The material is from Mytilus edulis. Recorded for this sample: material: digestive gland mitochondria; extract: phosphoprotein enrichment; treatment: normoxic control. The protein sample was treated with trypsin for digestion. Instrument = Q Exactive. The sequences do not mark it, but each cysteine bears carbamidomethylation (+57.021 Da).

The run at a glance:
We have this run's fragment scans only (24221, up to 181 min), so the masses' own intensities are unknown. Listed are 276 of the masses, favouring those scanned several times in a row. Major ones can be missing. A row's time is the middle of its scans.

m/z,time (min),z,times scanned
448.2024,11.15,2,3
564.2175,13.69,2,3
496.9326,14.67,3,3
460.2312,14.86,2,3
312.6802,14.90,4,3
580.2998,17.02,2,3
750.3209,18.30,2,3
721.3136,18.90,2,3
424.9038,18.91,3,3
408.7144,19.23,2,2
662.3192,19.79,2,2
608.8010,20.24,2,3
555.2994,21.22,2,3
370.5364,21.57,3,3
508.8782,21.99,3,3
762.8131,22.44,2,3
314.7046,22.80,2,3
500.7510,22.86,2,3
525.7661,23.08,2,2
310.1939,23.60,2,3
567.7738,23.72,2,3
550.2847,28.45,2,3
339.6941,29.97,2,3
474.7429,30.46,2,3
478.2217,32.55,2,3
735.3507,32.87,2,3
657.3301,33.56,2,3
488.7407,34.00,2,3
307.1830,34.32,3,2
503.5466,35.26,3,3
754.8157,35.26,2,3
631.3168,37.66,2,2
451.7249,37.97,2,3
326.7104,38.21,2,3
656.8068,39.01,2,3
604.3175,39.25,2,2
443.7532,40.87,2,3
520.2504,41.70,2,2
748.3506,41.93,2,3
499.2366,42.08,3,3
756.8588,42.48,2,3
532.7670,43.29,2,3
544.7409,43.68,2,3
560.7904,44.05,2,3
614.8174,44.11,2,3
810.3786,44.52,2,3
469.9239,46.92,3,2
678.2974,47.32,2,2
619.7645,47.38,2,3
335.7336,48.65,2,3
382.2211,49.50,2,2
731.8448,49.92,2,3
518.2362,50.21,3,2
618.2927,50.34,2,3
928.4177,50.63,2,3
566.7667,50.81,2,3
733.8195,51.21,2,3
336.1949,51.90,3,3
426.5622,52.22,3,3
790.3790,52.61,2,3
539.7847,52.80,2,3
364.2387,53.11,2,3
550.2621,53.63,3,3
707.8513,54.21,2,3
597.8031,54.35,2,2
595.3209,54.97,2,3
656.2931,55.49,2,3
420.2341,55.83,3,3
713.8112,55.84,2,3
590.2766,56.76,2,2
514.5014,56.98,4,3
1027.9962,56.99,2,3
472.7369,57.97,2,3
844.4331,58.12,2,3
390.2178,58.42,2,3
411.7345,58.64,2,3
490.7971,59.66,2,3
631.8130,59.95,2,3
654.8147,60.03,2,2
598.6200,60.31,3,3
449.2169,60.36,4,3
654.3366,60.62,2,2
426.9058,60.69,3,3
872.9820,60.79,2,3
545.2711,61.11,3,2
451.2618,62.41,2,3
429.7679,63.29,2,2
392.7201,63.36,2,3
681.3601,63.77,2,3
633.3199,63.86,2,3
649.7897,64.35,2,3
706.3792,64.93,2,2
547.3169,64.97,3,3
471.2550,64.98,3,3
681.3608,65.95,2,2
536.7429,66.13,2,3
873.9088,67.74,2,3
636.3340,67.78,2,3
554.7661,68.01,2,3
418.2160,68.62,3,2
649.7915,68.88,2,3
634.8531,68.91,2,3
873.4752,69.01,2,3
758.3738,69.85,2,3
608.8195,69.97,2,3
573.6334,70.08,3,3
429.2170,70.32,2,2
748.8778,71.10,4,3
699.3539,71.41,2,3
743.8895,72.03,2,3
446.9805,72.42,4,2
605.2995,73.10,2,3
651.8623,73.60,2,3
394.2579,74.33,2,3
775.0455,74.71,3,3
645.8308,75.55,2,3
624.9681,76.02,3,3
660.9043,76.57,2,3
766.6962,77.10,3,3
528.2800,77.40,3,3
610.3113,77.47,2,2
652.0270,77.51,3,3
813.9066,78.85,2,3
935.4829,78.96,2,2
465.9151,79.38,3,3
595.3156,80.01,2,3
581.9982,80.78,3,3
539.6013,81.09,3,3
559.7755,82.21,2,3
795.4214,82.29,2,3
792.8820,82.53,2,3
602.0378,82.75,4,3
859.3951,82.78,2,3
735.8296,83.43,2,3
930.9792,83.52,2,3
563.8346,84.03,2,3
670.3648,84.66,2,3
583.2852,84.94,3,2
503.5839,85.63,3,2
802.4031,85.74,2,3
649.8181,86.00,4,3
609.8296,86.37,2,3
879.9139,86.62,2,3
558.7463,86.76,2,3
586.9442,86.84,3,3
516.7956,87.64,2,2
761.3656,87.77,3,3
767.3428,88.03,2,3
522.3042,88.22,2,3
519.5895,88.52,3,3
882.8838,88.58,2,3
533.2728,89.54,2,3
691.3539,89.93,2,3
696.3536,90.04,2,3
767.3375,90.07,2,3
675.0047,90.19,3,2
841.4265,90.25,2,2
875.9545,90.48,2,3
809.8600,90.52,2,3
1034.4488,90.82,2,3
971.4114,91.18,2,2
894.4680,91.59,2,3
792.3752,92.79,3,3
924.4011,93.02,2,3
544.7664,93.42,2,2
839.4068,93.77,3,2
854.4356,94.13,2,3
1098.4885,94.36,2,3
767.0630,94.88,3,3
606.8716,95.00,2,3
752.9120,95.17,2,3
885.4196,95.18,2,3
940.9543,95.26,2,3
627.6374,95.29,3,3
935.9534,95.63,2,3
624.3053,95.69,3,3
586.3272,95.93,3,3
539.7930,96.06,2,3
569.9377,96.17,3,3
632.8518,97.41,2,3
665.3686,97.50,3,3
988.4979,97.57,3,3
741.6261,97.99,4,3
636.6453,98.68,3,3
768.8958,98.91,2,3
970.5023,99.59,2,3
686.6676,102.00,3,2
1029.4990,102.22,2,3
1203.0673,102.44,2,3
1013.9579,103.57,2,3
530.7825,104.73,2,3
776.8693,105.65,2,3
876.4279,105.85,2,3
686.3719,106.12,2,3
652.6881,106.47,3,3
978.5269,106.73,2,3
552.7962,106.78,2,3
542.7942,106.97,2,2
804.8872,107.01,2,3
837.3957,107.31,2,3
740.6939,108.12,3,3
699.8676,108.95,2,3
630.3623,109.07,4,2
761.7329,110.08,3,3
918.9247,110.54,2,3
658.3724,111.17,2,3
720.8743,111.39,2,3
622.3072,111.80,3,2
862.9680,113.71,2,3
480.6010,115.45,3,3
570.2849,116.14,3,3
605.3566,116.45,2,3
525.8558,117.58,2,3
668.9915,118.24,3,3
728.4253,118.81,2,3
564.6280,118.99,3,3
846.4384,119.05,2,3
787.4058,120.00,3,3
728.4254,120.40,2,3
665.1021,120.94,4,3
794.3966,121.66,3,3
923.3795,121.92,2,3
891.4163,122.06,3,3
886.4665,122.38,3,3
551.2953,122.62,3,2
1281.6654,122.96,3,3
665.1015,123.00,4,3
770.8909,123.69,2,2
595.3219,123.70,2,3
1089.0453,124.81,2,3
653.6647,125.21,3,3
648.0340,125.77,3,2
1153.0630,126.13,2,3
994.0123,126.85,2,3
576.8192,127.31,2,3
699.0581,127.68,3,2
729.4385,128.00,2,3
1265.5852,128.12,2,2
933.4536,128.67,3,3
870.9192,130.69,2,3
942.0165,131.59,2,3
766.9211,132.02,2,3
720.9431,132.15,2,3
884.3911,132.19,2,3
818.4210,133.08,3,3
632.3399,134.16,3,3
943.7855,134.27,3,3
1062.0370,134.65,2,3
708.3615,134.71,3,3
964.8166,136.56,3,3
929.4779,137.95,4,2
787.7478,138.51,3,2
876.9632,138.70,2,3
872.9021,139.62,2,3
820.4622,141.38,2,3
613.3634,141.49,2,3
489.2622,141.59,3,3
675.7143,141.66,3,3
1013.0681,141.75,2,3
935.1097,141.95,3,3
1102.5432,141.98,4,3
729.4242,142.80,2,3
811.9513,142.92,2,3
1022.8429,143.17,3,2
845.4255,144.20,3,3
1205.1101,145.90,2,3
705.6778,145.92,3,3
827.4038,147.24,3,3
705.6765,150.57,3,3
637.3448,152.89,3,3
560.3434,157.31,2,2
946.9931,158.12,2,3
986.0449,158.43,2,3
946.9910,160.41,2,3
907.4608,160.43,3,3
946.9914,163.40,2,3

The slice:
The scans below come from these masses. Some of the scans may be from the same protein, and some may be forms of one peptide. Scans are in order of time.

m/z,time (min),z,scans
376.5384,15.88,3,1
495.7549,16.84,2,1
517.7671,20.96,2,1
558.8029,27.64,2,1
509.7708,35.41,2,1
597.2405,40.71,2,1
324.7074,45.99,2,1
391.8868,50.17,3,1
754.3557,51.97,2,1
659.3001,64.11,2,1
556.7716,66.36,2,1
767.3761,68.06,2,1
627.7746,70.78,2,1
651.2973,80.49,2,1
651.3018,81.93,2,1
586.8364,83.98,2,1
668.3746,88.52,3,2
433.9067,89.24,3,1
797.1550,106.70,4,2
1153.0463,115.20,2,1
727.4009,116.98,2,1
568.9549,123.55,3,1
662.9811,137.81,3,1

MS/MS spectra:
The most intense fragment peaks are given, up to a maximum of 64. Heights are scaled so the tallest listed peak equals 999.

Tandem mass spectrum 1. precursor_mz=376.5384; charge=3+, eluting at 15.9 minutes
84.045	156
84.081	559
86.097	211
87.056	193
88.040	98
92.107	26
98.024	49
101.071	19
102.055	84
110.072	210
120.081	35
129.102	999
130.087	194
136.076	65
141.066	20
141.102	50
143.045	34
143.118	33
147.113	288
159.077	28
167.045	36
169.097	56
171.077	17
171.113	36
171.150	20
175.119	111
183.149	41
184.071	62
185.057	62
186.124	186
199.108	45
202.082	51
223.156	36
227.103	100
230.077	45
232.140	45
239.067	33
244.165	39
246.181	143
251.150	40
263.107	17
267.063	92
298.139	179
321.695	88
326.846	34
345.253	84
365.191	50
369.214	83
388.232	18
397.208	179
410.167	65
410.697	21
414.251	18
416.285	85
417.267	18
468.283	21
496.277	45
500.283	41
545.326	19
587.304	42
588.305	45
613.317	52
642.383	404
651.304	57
Proposed peptide: NDAGKPEAVVK - 99%
Source protein: Major facilitator superfamily (MFS) profile domain-containing protein (MEDL_10388, A0A8S3QJC6)
Peak labels: 84.05: imm E-H2O; 84.08: imm K-NH3; 87.06: a1+; 88.04: imm D; 102.06: imm E; 129.10: y1-H2O+; 130.09: y1-NH3+; 147.11: y1+; 202.08: a2+; 230.08: b2+; 246.18: y2+; 298.14: int PEA; 321.70: y6++; 345.25: y3+; 397.21: int PEAV; 414.25: y8++; 416.29: y4+; 496.28: int PEAVV; 545.33: y5+; 642.38: y6+

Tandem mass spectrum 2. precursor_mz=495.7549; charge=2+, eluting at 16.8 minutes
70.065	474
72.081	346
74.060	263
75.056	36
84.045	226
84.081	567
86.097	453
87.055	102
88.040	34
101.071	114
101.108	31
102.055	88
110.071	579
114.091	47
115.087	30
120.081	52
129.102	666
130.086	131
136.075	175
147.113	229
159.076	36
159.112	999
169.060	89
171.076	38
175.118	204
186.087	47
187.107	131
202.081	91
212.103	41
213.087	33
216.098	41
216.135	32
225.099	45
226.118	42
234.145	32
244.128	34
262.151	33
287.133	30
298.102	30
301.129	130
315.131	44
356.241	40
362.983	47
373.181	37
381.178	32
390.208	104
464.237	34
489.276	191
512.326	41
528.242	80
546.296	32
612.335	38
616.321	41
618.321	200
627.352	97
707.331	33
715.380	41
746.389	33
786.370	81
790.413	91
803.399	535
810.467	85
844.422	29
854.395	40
Proposed peptide: SVGQEVQSR with an M+1 precursor - 99%
Source protein: G domain-containing protein (MEDL_53622, A0A8S3U699)
Peak labels: 72.08: imm V; 84.05: imm E-H2O; 101.07: imm Q; 102.06: imm E; 159.11: a2+; 175.12: y1+; 187.11: b2+; 216.14: a3+; 226.12: b3-H2O+; 244.13: b3+; 262.15: y2+; 315.13: int GQE; 373.18: y3-NH3+; 390.21: y3+; 489.28: y4+; 618.32: y5+; 786.37: y7-NH3+; 803.40: y7+

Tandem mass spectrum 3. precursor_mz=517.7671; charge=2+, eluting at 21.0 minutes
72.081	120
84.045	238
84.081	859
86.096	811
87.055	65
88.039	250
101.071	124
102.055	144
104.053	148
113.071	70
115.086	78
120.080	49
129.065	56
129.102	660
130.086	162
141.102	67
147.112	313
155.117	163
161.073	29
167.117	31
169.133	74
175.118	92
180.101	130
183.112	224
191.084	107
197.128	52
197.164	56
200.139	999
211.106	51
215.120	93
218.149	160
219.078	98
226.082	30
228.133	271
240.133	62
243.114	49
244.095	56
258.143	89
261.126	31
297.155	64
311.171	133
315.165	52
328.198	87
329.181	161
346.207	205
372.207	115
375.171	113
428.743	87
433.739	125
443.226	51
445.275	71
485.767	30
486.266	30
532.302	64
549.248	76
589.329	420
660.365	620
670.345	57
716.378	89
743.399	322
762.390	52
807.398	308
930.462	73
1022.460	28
Proposed peptide: NLM[Oxidation]AGSVQAK - 99%
Source protein: Carnitine O-acetyltransferase (MEDL_67264, A0A8S3VE65)
Peak labels: 72.08: imm V; 84.05: imm Q-NH3; 84.08: imm K-NH3; 86.10: imm L/I; 87.06: a1+; 101.07: imm Q; 104.05: imm M; 129.07: int AG; 129.10: y1-H2O+; 130.09: y1-NH3+; 147.11: y1+; 191.08: int M[Oxidation]A-CO; 200.14: a2+; 211.11: b2-NH3+; 218.15: y2+; 219.08: int M[Oxidation]A; 228.13: b2+; 258.14: y5-NH3++; 261.13: int LM[Oxidation]; 297.16: int SVQ-H2O; 311.17: b3-CH4SO+; 315.17: int SVQ; 328.20: y3-H2O+; 329.18: y3-NH3+; 346.21: y3+; 375.17: b3+; 445.28: y4+; 485.77: precursor-CH4SO++; 486.27: precursor-CH4SO++ 13C; 532.30: y5+; 589.33: y6+; 660.37: y7+; 743.40: y8-CH4SO+; 807.40: y8+

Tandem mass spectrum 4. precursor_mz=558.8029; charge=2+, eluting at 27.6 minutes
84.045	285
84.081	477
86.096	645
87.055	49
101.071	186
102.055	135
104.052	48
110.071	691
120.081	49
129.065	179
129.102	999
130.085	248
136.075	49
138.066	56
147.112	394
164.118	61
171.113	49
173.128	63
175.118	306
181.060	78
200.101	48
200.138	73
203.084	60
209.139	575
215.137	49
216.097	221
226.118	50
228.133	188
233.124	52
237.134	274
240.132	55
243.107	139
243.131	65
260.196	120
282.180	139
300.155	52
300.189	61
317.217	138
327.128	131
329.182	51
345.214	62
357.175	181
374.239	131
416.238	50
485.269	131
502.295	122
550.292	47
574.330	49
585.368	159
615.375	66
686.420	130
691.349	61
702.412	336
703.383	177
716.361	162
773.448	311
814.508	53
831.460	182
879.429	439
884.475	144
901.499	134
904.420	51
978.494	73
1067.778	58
Proposed peptide: TNQASIQNIK - 99%
Source protein: Carnitine O-acetyltransferase (MEDL_67264, A0A8S3VE65)
Peak labels: 84.05: imm Q-NH3; 84.08: imm K-NH3; 86.10: imm L/I; 87.06: imm N; 101.07: imm Q; 129.10: y1-H2O+; 130.09: y1-NH3+; 147.11: y1+; 216.10: b2+; 260.20: y2+; 327.13: b3-NH3+; 329.18: int SIQ; 374.24: y3+; 485.27: y4-NH3+; 502.30: y4+; 550.29: precursor-NH3++; 615.38: y5+; 702.41: y6+; 773.45: y7+; 884.48: y8-NH3+; 901.50: y8+

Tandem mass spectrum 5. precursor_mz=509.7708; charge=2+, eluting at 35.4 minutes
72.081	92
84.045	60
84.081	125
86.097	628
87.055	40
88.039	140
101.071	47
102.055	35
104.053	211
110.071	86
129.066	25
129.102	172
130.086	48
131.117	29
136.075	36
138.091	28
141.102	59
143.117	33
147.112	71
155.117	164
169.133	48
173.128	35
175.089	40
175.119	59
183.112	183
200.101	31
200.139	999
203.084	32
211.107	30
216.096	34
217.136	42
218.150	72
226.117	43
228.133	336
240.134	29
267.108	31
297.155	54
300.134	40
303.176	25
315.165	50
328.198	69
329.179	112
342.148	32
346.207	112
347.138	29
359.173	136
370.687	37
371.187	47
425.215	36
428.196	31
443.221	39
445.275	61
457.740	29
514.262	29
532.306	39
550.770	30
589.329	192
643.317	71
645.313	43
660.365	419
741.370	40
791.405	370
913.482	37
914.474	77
Against scan 3, the neutral mass is about 15.99 Da lighter. Shared peaks include scan 3's b2+, y1+, y2+, y3+, y4+, y5+, y6+ and y7+. Shifted by that mass: scan 3's b3+ to 359.17, y8+ to 791.41.
Proposed peptide: NLMAGSVQAK - 99%
Source protein: Carnitine O-acetyltransferase (MEDL_67264, A0A8S3VE65)
Peak labels: 72.08: imm V; 84.05: imm Q-NH3; 84.08: imm K-NH3; 86.10: imm L/I; 87.06: a1+; 101.07: imm Q; 104.05: imm M; 129.07: int AG; 129.10: y1-H2O+; 130.09: y1-NH3+; 147.11: y1+; 175.09: int MA-CO; 200.10: int QA; 200.14: a2+; 203.08: int MA; 211.11: b2-NH3+; 216.10: int AGS; 218.15: y2+; 228.13: b2+; 297.16: int SVQ-H2O; 315.17: int SVQ; 328.20: y3-H2O+; 329.18: y3-NH3+; 342.15: b3-NH3+; 346.21: y3+; 347.14: int MAGS; 359.17: b3+; 445.28: y4+; 532.31: y5+; 589.33: y6+; 660.37: y7+; 791.41: y8+

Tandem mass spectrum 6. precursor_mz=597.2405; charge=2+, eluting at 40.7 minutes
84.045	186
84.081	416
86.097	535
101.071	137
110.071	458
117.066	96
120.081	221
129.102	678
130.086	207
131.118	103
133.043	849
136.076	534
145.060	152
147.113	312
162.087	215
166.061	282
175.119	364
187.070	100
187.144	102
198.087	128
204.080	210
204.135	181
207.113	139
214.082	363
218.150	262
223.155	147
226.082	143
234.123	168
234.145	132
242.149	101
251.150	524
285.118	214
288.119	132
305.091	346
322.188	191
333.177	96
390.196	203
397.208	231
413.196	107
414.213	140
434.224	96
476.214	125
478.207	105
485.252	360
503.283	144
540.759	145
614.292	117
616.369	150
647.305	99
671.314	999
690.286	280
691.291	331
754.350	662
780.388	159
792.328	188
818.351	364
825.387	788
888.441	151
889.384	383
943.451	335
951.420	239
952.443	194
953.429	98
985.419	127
Proposed peptide: no reliable match

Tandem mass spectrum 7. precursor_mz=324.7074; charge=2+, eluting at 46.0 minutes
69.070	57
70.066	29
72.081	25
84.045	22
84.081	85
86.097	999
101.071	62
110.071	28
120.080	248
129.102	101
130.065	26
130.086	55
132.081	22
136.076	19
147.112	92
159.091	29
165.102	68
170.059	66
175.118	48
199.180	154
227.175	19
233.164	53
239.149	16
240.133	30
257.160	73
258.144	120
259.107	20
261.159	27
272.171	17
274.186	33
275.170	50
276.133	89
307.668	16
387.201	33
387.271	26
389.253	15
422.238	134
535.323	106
Proposed peptide: no peptide assigned

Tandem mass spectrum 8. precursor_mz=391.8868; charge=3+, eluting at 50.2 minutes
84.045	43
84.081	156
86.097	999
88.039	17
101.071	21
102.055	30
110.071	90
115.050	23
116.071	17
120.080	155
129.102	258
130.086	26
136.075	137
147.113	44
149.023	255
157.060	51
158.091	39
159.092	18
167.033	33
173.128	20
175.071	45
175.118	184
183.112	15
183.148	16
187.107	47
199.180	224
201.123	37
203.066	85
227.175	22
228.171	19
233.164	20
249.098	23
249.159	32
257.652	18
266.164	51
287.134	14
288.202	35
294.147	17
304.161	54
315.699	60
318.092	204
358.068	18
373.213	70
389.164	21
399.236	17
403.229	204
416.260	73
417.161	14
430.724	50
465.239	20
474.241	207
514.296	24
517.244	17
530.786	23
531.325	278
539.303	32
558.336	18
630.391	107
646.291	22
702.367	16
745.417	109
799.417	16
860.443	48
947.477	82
Proposed peptide: LISDDVKVER - 99%
Source protein: Vacuolar protein sorting-associated protein 29 (MEDL_41034, A0A8S3TBR9)
Peak labels: 84.05: imm E-H2O; 84.08: imm K-NH3; 86.10: imm L/I; 88.04: imm D; 102.06: imm E; 158.09: y1-NH3+; 173.13: int IS-CO; 175.07: int SD-CO; 175.12: y1+; 183.11: int IS-H2O; 199.18: a2+; 201.12: int IS; 203.07: int SD; 227.18: b2+; 228.17: int VK; 257.65: y4-NH3++; 266.16: y4++; 287.13: y2-NH3+; 304.16: y2+; 315.70: y5++; 318.09: int SDD; 373.21: y6++; 403.23: y3+; 417.16: int SDDV; 430.72: y7++; 465.24: y8-H2O++; 474.24: y8++; 514.30: y4-NH3+; 530.79: y9++; 531.33: y4+; 630.39: y5+; 745.42: y6+; 860.44: y7+; 947.48: y8+

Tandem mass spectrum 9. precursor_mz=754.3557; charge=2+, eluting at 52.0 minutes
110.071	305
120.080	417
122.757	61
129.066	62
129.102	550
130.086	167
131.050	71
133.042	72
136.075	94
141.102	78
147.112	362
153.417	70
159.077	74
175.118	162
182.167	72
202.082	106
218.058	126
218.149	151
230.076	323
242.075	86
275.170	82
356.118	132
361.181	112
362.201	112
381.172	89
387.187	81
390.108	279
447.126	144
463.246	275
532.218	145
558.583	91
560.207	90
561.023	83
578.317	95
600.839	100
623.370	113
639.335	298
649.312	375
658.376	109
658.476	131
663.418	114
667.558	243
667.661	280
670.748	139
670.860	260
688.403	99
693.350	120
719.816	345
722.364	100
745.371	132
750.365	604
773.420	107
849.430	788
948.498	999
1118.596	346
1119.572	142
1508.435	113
Proposed peptide: NDCGIVVTGETSAGK - 98%
Source protein: G domain-containing protein (MEDL_53622, A0A8S3U699)
Peak labels: 129.07: int AG; 129.10: y1-H2O+; 130.09: y1-NH3+; 133.04: imm C(cam); 147.11: y1+; 159.08: int TG; 202.08: a2+; 218.06: int CG; 230.08: b2+; 275.17: y3+; 362.20: y4+; 387.19: int VTGE; 390.11: b3+; 447.13: b4+; 463.25: y5+; 532.22: a5+; 560.21: b5+; 649.31: y7+; 750.37: y8+; 849.43: y9+; 948.50: y10+; 1118.60: y12+

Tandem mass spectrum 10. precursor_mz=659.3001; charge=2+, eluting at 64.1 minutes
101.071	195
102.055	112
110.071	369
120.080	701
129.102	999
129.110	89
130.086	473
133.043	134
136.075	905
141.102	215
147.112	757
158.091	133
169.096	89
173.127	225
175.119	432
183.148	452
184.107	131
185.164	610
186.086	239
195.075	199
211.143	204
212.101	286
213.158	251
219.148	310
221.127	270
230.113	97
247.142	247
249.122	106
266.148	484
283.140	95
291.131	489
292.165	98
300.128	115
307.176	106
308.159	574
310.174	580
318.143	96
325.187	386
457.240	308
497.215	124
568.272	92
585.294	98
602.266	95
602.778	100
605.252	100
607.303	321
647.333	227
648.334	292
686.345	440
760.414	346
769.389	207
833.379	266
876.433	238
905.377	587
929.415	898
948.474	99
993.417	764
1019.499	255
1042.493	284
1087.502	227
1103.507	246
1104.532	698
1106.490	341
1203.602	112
Proposed peptide: NPLCM[Oxidation]TQFYK - 99%
Source protein: Carnitine O-acetyltransferase (MEDL_67264, A0A8S3VE65)
Peak labels: 101.07: imm Q; 120.08: imm F; 129.10: y1-H2O+; 130.09: y1-NH3+; 133.04: imm C(cam); 136.08: imm Y; 147.11: y1+; 184.11: a2+; 195.08: b2-NH3+; 212.10: b2+; 292.17: y2-H2O+; 307.18: b3-H2O+; 308.16: b3-NH3+; 310.17: y2+; 325.19: b3+; 457.24: y3+; 497.22: y7++; 568.27: y4-NH3+; 585.29: y4+; 602.27: y9++; 686.35: y5+; 833.38: y6+; 929.42: y7-CH4SO+; 993.42: y7+; 1042.49: y8-CH4SO+; 1106.49: y8+

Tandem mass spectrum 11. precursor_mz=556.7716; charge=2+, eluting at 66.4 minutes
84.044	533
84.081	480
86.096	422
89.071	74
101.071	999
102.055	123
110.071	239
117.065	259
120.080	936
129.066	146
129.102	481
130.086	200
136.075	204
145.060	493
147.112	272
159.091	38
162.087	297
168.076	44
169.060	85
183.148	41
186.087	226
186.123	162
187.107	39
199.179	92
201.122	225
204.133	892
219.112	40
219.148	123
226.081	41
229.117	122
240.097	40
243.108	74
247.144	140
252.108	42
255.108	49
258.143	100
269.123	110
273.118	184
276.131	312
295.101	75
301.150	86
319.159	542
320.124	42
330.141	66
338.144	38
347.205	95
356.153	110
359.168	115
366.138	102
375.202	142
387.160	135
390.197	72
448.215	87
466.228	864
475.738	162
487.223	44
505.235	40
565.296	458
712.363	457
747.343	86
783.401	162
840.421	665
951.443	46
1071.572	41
Proposed peptide: SGQGAFVFDGK - 99%
Source protein: Citramalyl-CoA lyase, mitochondrial (MEDL_57689, A0A8S3US95)
Peak labels: 84.04: imm Q-NH3; 84.08: imm K-NH3; 101.07: imm Q; 117.07: a2+; 120.08: imm F; 129.07: int GA; 129.10: y1-H2O+; 130.09: y1-NH3+; 145.06: b2+; 147.11: y1+; 186.09: int GQ; 186.12: y2-H2O+; 187.11: y2-NH3+; 204.13: y2+; 219.11: int AF; 219.15: int FV-CO; 243.11: int GQG; 247.14: int FV; 255.11: b3-H2O+; 273.12: b3+; 276.13: int GAF; 301.15: y3-H2O+; 319.16: y3+; 320.12: int FDG; 330.14: b4+; 375.20: int GAFV; 448.22: y4-H2O+; 466.23: y4+; 475.74: y9-H2O++; 565.30: y5+; 712.36: y6+; 783.40: y7+; 840.42: y8+

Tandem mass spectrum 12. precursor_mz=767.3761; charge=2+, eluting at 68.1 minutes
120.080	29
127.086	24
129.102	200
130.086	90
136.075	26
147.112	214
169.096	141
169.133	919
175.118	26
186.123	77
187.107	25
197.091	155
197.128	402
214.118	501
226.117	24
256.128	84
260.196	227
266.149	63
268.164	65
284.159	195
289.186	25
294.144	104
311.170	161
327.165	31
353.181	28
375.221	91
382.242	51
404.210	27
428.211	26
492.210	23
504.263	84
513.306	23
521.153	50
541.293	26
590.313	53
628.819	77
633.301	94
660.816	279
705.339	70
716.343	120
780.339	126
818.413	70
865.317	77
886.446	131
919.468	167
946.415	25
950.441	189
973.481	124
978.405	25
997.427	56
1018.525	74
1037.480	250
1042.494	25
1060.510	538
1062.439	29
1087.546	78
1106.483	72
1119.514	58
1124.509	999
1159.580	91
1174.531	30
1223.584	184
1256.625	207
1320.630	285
Proposed peptide: VNPVSSGLM[Oxidation]EEDLK - 99%
Source protein: Citramalyl-CoA lyase, mitochondrial (MEDL_57689, A0A8S3US95)
Peak labels: 129.10: y1-H2O+; 130.09: y1-NH3+; 147.11: y1+; 169.10: int VS-H2O; 169.13: int PV-CO; 186.12: a2+; 187.11: int VS; 197.09: b2-NH3+; 197.13: int PV; 214.12: b2+; 260.20: y2+; 266.15: int PVS-H2O; 284.16: int PVS; 294.14: b3-NH3+; 311.17: b3+; 375.22: y3+; 428.21: int PVSSG; 504.26: y4+; 521.15: int M[Oxidation]EED; 541.29: int PVSSGL; 628.82: y12-CH4SO++; 633.30: y5+; 660.82: y12++; 716.34: y6-CH4SO+; 780.34: y6+; 886.45: y8-CH4SO+; 950.44: y8+; 973.48: y9-CH4SO+; 1037.48: y9+; 1060.51: y10-CH4SO+; 1124.51: y10+; 1159.58: y11-CH4SO+; 1223.58: y11+; 1256.63: y12-CH4SO+; 1320.63: y12+

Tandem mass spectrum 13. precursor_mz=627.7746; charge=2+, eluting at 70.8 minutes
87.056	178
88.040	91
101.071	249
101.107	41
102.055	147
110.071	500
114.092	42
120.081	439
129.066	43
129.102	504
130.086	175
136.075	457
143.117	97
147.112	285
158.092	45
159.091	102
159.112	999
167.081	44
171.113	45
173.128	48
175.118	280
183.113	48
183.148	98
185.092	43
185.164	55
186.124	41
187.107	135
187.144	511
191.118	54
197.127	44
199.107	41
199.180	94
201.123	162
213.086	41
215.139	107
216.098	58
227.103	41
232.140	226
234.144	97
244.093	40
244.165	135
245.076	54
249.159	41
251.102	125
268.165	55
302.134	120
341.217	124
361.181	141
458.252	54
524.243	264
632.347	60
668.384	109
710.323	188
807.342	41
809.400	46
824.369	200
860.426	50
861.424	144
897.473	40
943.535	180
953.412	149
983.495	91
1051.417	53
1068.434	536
Proposed peptide: SVDENWYEGR - 99%
Source protein: SORBS1 (MEDL_2437, A0A8S3PW91)
Peak labels: 87.06: imm N; 88.04: imm D; 102.06: imm E; 136.08: imm Y; 158.09: y1-NH3+; 159.09: imm W; 159.11: a2+; 175.12: y1+; 187.11: b2+; 216.10: int EN-CO; 232.14: y2+; 244.09: int EN; 245.08: int DE; 302.13: b3+; 361.18: y3+; 524.24: y4+; 710.32: y5+; 807.34: y6-NH3+; 824.37: y6+; 953.41: y7+; 1051.42: y8-NH3+; 1068.43: y8+

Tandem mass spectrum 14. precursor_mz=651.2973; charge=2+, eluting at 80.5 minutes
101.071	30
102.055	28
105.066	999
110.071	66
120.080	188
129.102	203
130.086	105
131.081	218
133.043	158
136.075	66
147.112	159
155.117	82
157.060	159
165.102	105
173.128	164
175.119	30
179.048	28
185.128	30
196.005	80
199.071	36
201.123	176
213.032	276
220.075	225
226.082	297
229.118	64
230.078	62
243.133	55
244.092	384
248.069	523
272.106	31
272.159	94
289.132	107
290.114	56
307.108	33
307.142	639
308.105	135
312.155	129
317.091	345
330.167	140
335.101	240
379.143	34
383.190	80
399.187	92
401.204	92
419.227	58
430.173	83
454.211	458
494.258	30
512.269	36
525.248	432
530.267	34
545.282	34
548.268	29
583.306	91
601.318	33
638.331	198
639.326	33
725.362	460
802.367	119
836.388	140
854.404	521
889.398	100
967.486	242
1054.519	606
Proposed peptide: SCSIESLAFCK - 99%
Source protein: Carnitine O-acetyltransferase (MEDL_67264, A0A8S3VE65)
Peak labels: 102.06: imm E; 120.08: imm F; 129.10: y1-H2O+; 130.09: y1-NH3+; 133.04: imm C(cam); 147.11: y1+; 173.13: int SI-CO; 185.13: int LA; 201.12: int SI; 220.08: a2+; 243.13: int IE; 248.07: b2+; 272.16: int SLA; 289.13: y2-H2O+; 290.11: y2-NH3+; 307.11: a3+; 307.14: y2+; 308.11: int FC; 312.16: int SIE-H2O; 317.09: b3-H2O+; 330.17: int SIE; 335.10: b3+; 379.14: int AFC; 401.20: int ESLA; 419.23: int SLAF; 430.17: b4-H2O+; 454.21: y3+; 525.25: y4+; 638.33: y5+; 725.36: y6+; 836.39: y7-H2O+; 854.40: y7+; 967.49: y8+; 1054.52: y9+

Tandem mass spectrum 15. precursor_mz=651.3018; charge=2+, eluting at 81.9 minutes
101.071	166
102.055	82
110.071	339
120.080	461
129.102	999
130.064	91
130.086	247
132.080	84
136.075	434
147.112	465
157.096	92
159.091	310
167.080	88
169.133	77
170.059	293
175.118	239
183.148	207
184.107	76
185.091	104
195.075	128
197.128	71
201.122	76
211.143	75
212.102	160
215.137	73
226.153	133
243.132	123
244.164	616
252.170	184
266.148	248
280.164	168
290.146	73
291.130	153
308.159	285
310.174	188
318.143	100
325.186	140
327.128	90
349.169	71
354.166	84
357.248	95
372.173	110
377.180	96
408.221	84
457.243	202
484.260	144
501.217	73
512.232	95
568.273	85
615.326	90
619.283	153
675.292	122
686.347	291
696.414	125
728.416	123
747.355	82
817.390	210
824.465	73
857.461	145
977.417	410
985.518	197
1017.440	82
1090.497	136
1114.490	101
Against scan 10, the neutral mass is about 16.00 Da lighter. Shared peaks include scan 10's b2+, b3+, y1+, y2+, y3+ and y5+. Moved by the same mass: scan 10's y6+ to 817.39, y7+ to 977.42, y8+ to 1090.50.
Proposed peptide: NPLCMTQFYK - 99%
Source protein: Carnitine O-acetyltransferase (MEDL_67264, A0A8S3VE65)
Peak labels: 101.07: imm Q; 120.08: imm F; 129.10: y1-H2O+; 130.09: y1-NH3+; 136.08: imm Y; 147.11: y1+; 184.11: a2+; 195.08: b2-NH3+; 212.10: b2+; 308.16: b3-NH3+; 310.17: y2+; 325.19: b3+; 377.18: int TQF; 457.24: y3+; 568.27: y4-NH3+; 686.35: y5+; 817.39: y6+; 977.42: y7+; 1090.50: y8+

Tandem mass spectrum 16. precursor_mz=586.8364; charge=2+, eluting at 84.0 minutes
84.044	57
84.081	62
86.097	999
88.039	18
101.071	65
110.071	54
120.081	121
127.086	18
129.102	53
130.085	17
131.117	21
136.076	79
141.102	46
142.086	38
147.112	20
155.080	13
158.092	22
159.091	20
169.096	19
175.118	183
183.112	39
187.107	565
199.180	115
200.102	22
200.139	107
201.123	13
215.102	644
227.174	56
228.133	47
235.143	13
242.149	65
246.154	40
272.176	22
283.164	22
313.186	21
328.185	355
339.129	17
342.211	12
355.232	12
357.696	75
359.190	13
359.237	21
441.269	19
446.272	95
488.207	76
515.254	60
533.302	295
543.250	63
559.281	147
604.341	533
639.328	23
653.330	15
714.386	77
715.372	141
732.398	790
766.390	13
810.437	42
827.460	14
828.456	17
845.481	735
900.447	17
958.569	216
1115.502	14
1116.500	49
Proposed peptide: DVILQASSLAR - 99%
Source protein: Citramalyl-CoA lyase, mitochondrial (MEDL_57689, A0A8S3US95)
Peak labels: 84.04: imm Q-NH3; 86.10: imm L/I; 88.04: a1+; 101.07: imm Q; 158.09: y1-NH3+; 175.12: y1+; 183.11: int SL-H2O; 187.11: a2+; 199.18: int IL-CO; 200.10: int QA; 201.12: int SL; 215.10: b2+; 227.17: int IL; 242.15: int LQ; 246.15: y2+; 313.19: int LQA; 328.19: b3+; 342.21: y3-NH3+; 355.23: int ILQ; 357.70: y7-H2O++; 359.19: int ASSL; 359.24: y3+; 441.27: b4+; 446.27: y4+; 533.30: y5+; 604.34: y6+; 714.39: y7-H2O+; 715.37: y7-NH3+; 732.40: y7+; 828.46: y8-NH3+; 845.48: y8+; 958.57: y9+

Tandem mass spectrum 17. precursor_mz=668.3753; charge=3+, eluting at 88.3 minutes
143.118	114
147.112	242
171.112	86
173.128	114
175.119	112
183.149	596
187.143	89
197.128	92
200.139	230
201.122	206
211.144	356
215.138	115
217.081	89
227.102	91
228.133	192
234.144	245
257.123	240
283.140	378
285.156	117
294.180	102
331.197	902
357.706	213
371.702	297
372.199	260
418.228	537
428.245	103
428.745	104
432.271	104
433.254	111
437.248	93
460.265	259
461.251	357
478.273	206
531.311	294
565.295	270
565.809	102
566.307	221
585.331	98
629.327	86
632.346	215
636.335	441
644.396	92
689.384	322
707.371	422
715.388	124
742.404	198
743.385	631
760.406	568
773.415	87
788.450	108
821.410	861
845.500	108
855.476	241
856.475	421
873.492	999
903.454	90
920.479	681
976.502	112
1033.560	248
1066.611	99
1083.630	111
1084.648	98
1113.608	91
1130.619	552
Proposed peptide: QVIHPGQIPIVNAAFSPSK - 99%
Source protein: Citramalyl-CoA lyase, mitochondrial (MEDL_57689, A0A8S3US95)
Peak labels: 147.11: y1+; 183.15: int IP-CO; 200.14: a2+; 211.14: int IP; 228.13: b2+; 234.14: y2+; 257.12: int NAA; 283.14: int PGQ; 285.16: int VNA; 331.20: y3+; 371.70: b7-H2O++; 372.20: b7-NH3++; 418.23: y4+; 428.25: b8-H2O++; 428.75: b8-H2O++ 13C; 437.25: b8++; 460.27: b4-H2O+; 461.25: b4-NH3+; 478.27: b4+; 565.30: y5+; 565.81: y11++; 632.35: b6+; 636.34: y6+; 707.37: y7+; 742.40: b7-H2O+; 743.39: b7-NH3+; 760.41: b7+; 821.41: y8+; 845.50: a8+; 855.48: b8-H2O+; 873.49: b8+; 903.45: y9-NH3+; 920.48: y9+; 1033.56: y10+; 1066.61: b10-NH3+; 1083.63: b10+; 1130.62: y11+

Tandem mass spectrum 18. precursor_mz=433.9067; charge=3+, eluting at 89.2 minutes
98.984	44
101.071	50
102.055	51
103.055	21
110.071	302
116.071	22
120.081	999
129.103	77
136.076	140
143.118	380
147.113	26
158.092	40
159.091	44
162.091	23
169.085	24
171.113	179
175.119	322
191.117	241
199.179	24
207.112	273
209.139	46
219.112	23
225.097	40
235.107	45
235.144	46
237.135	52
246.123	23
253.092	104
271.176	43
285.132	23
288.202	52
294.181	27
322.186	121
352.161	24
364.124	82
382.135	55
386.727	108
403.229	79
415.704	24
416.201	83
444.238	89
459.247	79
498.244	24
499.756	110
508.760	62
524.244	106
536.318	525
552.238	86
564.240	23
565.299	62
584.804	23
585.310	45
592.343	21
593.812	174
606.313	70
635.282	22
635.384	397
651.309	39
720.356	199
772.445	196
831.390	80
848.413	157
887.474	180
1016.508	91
Proposed peptide: LGLEDHVTFLR - 99%
Source protein: Alpha-1,3/1,6-mannosyltransferase ALG2 (MEDL_6195, A0A8S3Q3J8)
Peak labels: 102.06: imm E; 110.07: imm H; 120.08: imm F; 143.12: a2+; 158.09: y1-NH3+; 171.11: b2+; 175.12: y1+; 209.14: int HV-CO; 225.10: int DH-CO; 237.14: int HV; 253.09: int DH; 271.18: y2-NH3+; 288.20: y2+; 352.16: int DHV; 364.12: int EDH-H2O; 382.14: int EDH; 386.73: y6++; 444.24: y7++; 499.76: y8-H2O++; 508.76: y8++; 536.32: y4+; 565.30: y9++; 584.80: y10-H2O++; 593.81: y10++; 635.38: y5+; 772.45: y6+; 887.47: y7+; 1016.51: y8+

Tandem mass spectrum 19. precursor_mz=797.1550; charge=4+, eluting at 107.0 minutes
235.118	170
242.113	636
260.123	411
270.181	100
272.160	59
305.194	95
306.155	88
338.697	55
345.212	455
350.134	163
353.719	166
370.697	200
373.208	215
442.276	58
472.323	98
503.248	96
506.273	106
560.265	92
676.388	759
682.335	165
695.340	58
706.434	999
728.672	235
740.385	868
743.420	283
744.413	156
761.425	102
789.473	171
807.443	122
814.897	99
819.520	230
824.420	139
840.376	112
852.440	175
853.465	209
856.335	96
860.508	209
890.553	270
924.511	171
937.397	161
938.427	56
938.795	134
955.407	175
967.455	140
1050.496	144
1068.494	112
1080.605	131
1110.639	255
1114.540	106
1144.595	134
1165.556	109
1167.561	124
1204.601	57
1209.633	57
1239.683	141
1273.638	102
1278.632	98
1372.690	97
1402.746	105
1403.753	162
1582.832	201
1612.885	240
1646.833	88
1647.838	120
Proposed peptide: none found
Seems to contain ions of: TTGIVLDSGDGVSHTVPIYEGYALPHAIM[Oxidation]R (4+, m/z 797.16): 260.12: b3+; 373.21: b4+; 506.27: y4+; 740.39: y6+; 853.47: y7+; 924.51: y8+; 1144.60: y10+; 1273.64: y11+; 1646.83: y14+

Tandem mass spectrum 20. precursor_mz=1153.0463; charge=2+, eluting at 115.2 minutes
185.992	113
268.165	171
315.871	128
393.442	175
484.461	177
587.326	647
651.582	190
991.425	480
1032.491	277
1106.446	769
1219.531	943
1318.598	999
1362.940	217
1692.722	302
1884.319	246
Proposed peptide: VVSLDVDCVVLDCEDGVAANR - 90%
Source protein: Citramalyl-CoA lyase, mitochondrial (MEDL_57689, A0A8S3US95)
Peak labels: 268.17: b3-H2O+; 587.33: y6+; 991.43: y9+; 1106.45: y10+; 1219.53: y11+; 1318.60: y12+; 1692.72: y15+

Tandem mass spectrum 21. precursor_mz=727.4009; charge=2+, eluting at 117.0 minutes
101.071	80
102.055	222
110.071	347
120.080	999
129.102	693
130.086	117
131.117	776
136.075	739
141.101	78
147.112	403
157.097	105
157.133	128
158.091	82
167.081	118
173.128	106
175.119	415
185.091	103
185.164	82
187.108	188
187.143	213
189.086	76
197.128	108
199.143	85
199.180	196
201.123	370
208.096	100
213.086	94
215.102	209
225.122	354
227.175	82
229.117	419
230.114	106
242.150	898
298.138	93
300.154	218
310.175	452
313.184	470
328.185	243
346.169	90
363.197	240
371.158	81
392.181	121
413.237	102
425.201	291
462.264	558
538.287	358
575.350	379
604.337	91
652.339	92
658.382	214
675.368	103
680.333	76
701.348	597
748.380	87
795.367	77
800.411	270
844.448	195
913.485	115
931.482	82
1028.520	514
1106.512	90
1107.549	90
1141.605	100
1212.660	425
Proposed peptide: LQAIDLVYIDYK - 99%
Source protein: Citramalyl-CoA lyase, mitochondrial (MEDL_57689, A0A8S3US95)
Peak labels: 101.07: imm Q; 129.10: y1-H2O+; 130.09: y1-NH3+; 136.08: imm Y; 147.11: y1+; 225.12: b2-NH3+; 242.15: b2+; 300.15: int AID; 310.18: y2+; 313.18: b3+; 328.19: int DLV; 392.18: int YID; 413.24: int AIDL; 425.20: y3+; 538.29: y4+; 701.35: y5+; 800.41: y6+; 913.49: y7+; 1028.52: y8+; 1141.61: y9+; 1212.66: y10+

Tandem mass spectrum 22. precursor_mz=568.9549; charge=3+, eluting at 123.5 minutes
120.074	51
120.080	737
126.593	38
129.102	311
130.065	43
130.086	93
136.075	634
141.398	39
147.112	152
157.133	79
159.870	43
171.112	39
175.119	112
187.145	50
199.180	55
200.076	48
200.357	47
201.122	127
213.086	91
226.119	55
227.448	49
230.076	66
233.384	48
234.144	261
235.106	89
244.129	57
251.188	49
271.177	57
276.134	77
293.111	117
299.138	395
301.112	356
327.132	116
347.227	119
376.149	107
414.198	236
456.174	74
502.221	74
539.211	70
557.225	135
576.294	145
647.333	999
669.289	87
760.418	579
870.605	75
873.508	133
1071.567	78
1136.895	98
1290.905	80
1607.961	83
Proposed peptide: YYETFQIIANDLSK - 99%
Source protein: CYP20A (MEDL_27626, A0A8S3RXN7)
Peak labels: 120.08: imm F; 129.10: y1-H2O+; 130.09: y1-NH3+; 136.08: imm Y; 147.11: y1+; 201.12: int LS; 230.08: int ND; 234.14: y2+; 276.13: int FQ; 293.11: int YE; 299.14: a2+; 301.11: int AND; 327.13: b2+; 347.23: y3+; 414.20: int IAND; 456.17: b3+; 539.21: b4-H2O+; 557.23: b4+; 576.29: y5+; 647.33: y6+; 760.42: y7+; 873.51: y8+

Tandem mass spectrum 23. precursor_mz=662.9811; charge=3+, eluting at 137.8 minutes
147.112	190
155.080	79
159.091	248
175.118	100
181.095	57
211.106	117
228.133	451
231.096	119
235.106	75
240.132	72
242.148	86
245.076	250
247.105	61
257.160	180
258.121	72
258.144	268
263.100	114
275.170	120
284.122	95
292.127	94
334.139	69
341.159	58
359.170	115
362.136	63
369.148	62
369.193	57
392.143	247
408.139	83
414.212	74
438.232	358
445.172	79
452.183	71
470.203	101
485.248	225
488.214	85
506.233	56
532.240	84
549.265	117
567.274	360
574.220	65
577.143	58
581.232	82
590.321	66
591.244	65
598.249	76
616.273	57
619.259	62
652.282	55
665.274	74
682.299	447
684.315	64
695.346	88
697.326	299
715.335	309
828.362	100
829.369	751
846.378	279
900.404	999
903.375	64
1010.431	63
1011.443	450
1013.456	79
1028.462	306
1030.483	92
Proposed peptide: VQWATEMIQAFDEYQK - 99%
Source protein: Citramalyl-CoA lyase, mitochondrial (MEDL_57689, A0A8S3US95)
Peak labels: 147.11: y1+; 159.09: imm W; 211.11: b2-NH3+; 228.13: b2+; 231.10: int TE; 235.11: int FD-CO; 242.15: int IQ; 245.08: int DE; 257.16: y2-H2O+; 258.12: int WA; 258.14: y2-NH3+; 263.10: int FD; 275.17: y2+; 292.13: int YQ; 334.14: int AFD; 341.16: int WAT-H2O; 359.17: int WAT; 362.14: int TEM; 392.14: int FDE; 408.14: int DEY; 414.21: b3+; 438.23: y3+; 485.25: b4+; 488.21: int WATE; 549.27: y4-H2O+; 567.27: y4+; 665.27: y5-NH3+; 682.30: y5+; 697.33: b6-H2O+; 715.34: b6+; 828.36: b7-H2O+; 829.37: y6+; 846.38: b7+; 900.40: y7+; 1011.44: y8-NH3+; 1028.46: y8+

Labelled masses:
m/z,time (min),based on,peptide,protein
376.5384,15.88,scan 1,NDAGKPEAVVK,Major facilitator superfamily (MFS) profile domain-containing protein (A0A8S3QJC6)
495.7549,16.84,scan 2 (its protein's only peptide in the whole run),SVGQEVQSR with an M+1 precursor,G domain-containing protein (A0A8S3U699) (rests on one peptide)
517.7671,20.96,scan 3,NLM[Oxidation]AGSVQAK,Carnitine O-acetyltransferase (A0A8S3VE65)
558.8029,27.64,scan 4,TNQASIQNIK,Carnitine O-acetyltransferase (A0A8S3VE65)
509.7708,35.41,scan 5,NLMAGSVQAK,Carnitine O-acetyltransferase (A0A8S3VE65)
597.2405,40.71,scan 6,unassigned,-
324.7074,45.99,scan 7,unassigned,-
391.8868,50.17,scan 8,LISDDVKVER,Vacuolar protein sorting-associated protein 29 (A0A8S3TBR9)
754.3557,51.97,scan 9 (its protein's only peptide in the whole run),NDCGIVVTGETSAGK,G domain-containing protein (A0A8S3U699) (rests on one peptide)
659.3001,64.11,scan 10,NPLCM[Oxidation]TQFYK,Carnitine O-acetyltransferase (A0A8S3VE65)
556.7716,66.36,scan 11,SGQGAFVFDGK,"Citramalyl-CoA lyase, mitochondrial (A0A8S3US95)"
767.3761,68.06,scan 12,VNPVSSGLM[Oxidation]EEDLK,"Citramalyl-CoA lyase, mitochondrial (A0A8S3US95)"
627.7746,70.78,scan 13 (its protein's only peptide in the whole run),SVDENWYEGR,SORBS1 (A0A8S3PW91) (rests on one peptide)
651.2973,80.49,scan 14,SCSIESLAFCK,Carnitine O-acetyltransferase (A0A8S3VE65)
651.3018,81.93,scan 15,NPLCMTQFYK,Carnitine O-acetyltransferase (A0A8S3VE65)
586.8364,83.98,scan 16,DVILQASSLAR,"Citramalyl-CoA lyase, mitochondrial (A0A8S3US95)"
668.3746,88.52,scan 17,QVIHPGQIPIVNAAFSPSK,"Citramalyl-CoA lyase, mitochondrial (A0A8S3US95)"
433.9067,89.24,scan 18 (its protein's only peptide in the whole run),LGLEDHVTFLR,"Alpha-1,3/1,6-mannosyltransferase ALG2 (A0A8S3Q3J8) (rests on one peptide)"
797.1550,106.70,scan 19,unassigned,-
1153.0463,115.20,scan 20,VVSLDVDCVVLDCEDGVAANR,"Citramalyl-CoA lyase, mitochondrial (A0A8S3US95)"
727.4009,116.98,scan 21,LQAIDLVYIDYK,"Citramalyl-CoA lyase, mitochondrial (A0A8S3US95)"
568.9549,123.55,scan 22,YYETFQIIANDLSK,CYP20A (A0A8S3RXN7)
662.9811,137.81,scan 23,VQWATEMIQAFDEYQK,"Citramalyl-CoA lyase, mitochondrial (A0A8S3US95)"

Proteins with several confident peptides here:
- Scans 2 and 9: 2 peptides of G domain-containing protein (MEDL_53622, A0A8S3U699). These scans cover residues 127-141 and 444-452 of its 649 residues.
- Scans 3, 4, 5, 10, 14 and 15: 4 peptides of Carnitine O-acetyltransferase (MEDL_67264, A0A8S3VE65). These scans cover residues 114-123, 219-228, 417-427 and 563-572 of its 573 residues.
- Scans 11, 12, 16, 17, 20, 21 and 23: 7 peptides of Citramalyl-CoA lyase, mitochondrial (MEDL_57689, A0A8S3US95). These scans cover residues 159-179, 205-218, 278-288, 336-347, 368-386 and 389-415 of its 438 residues.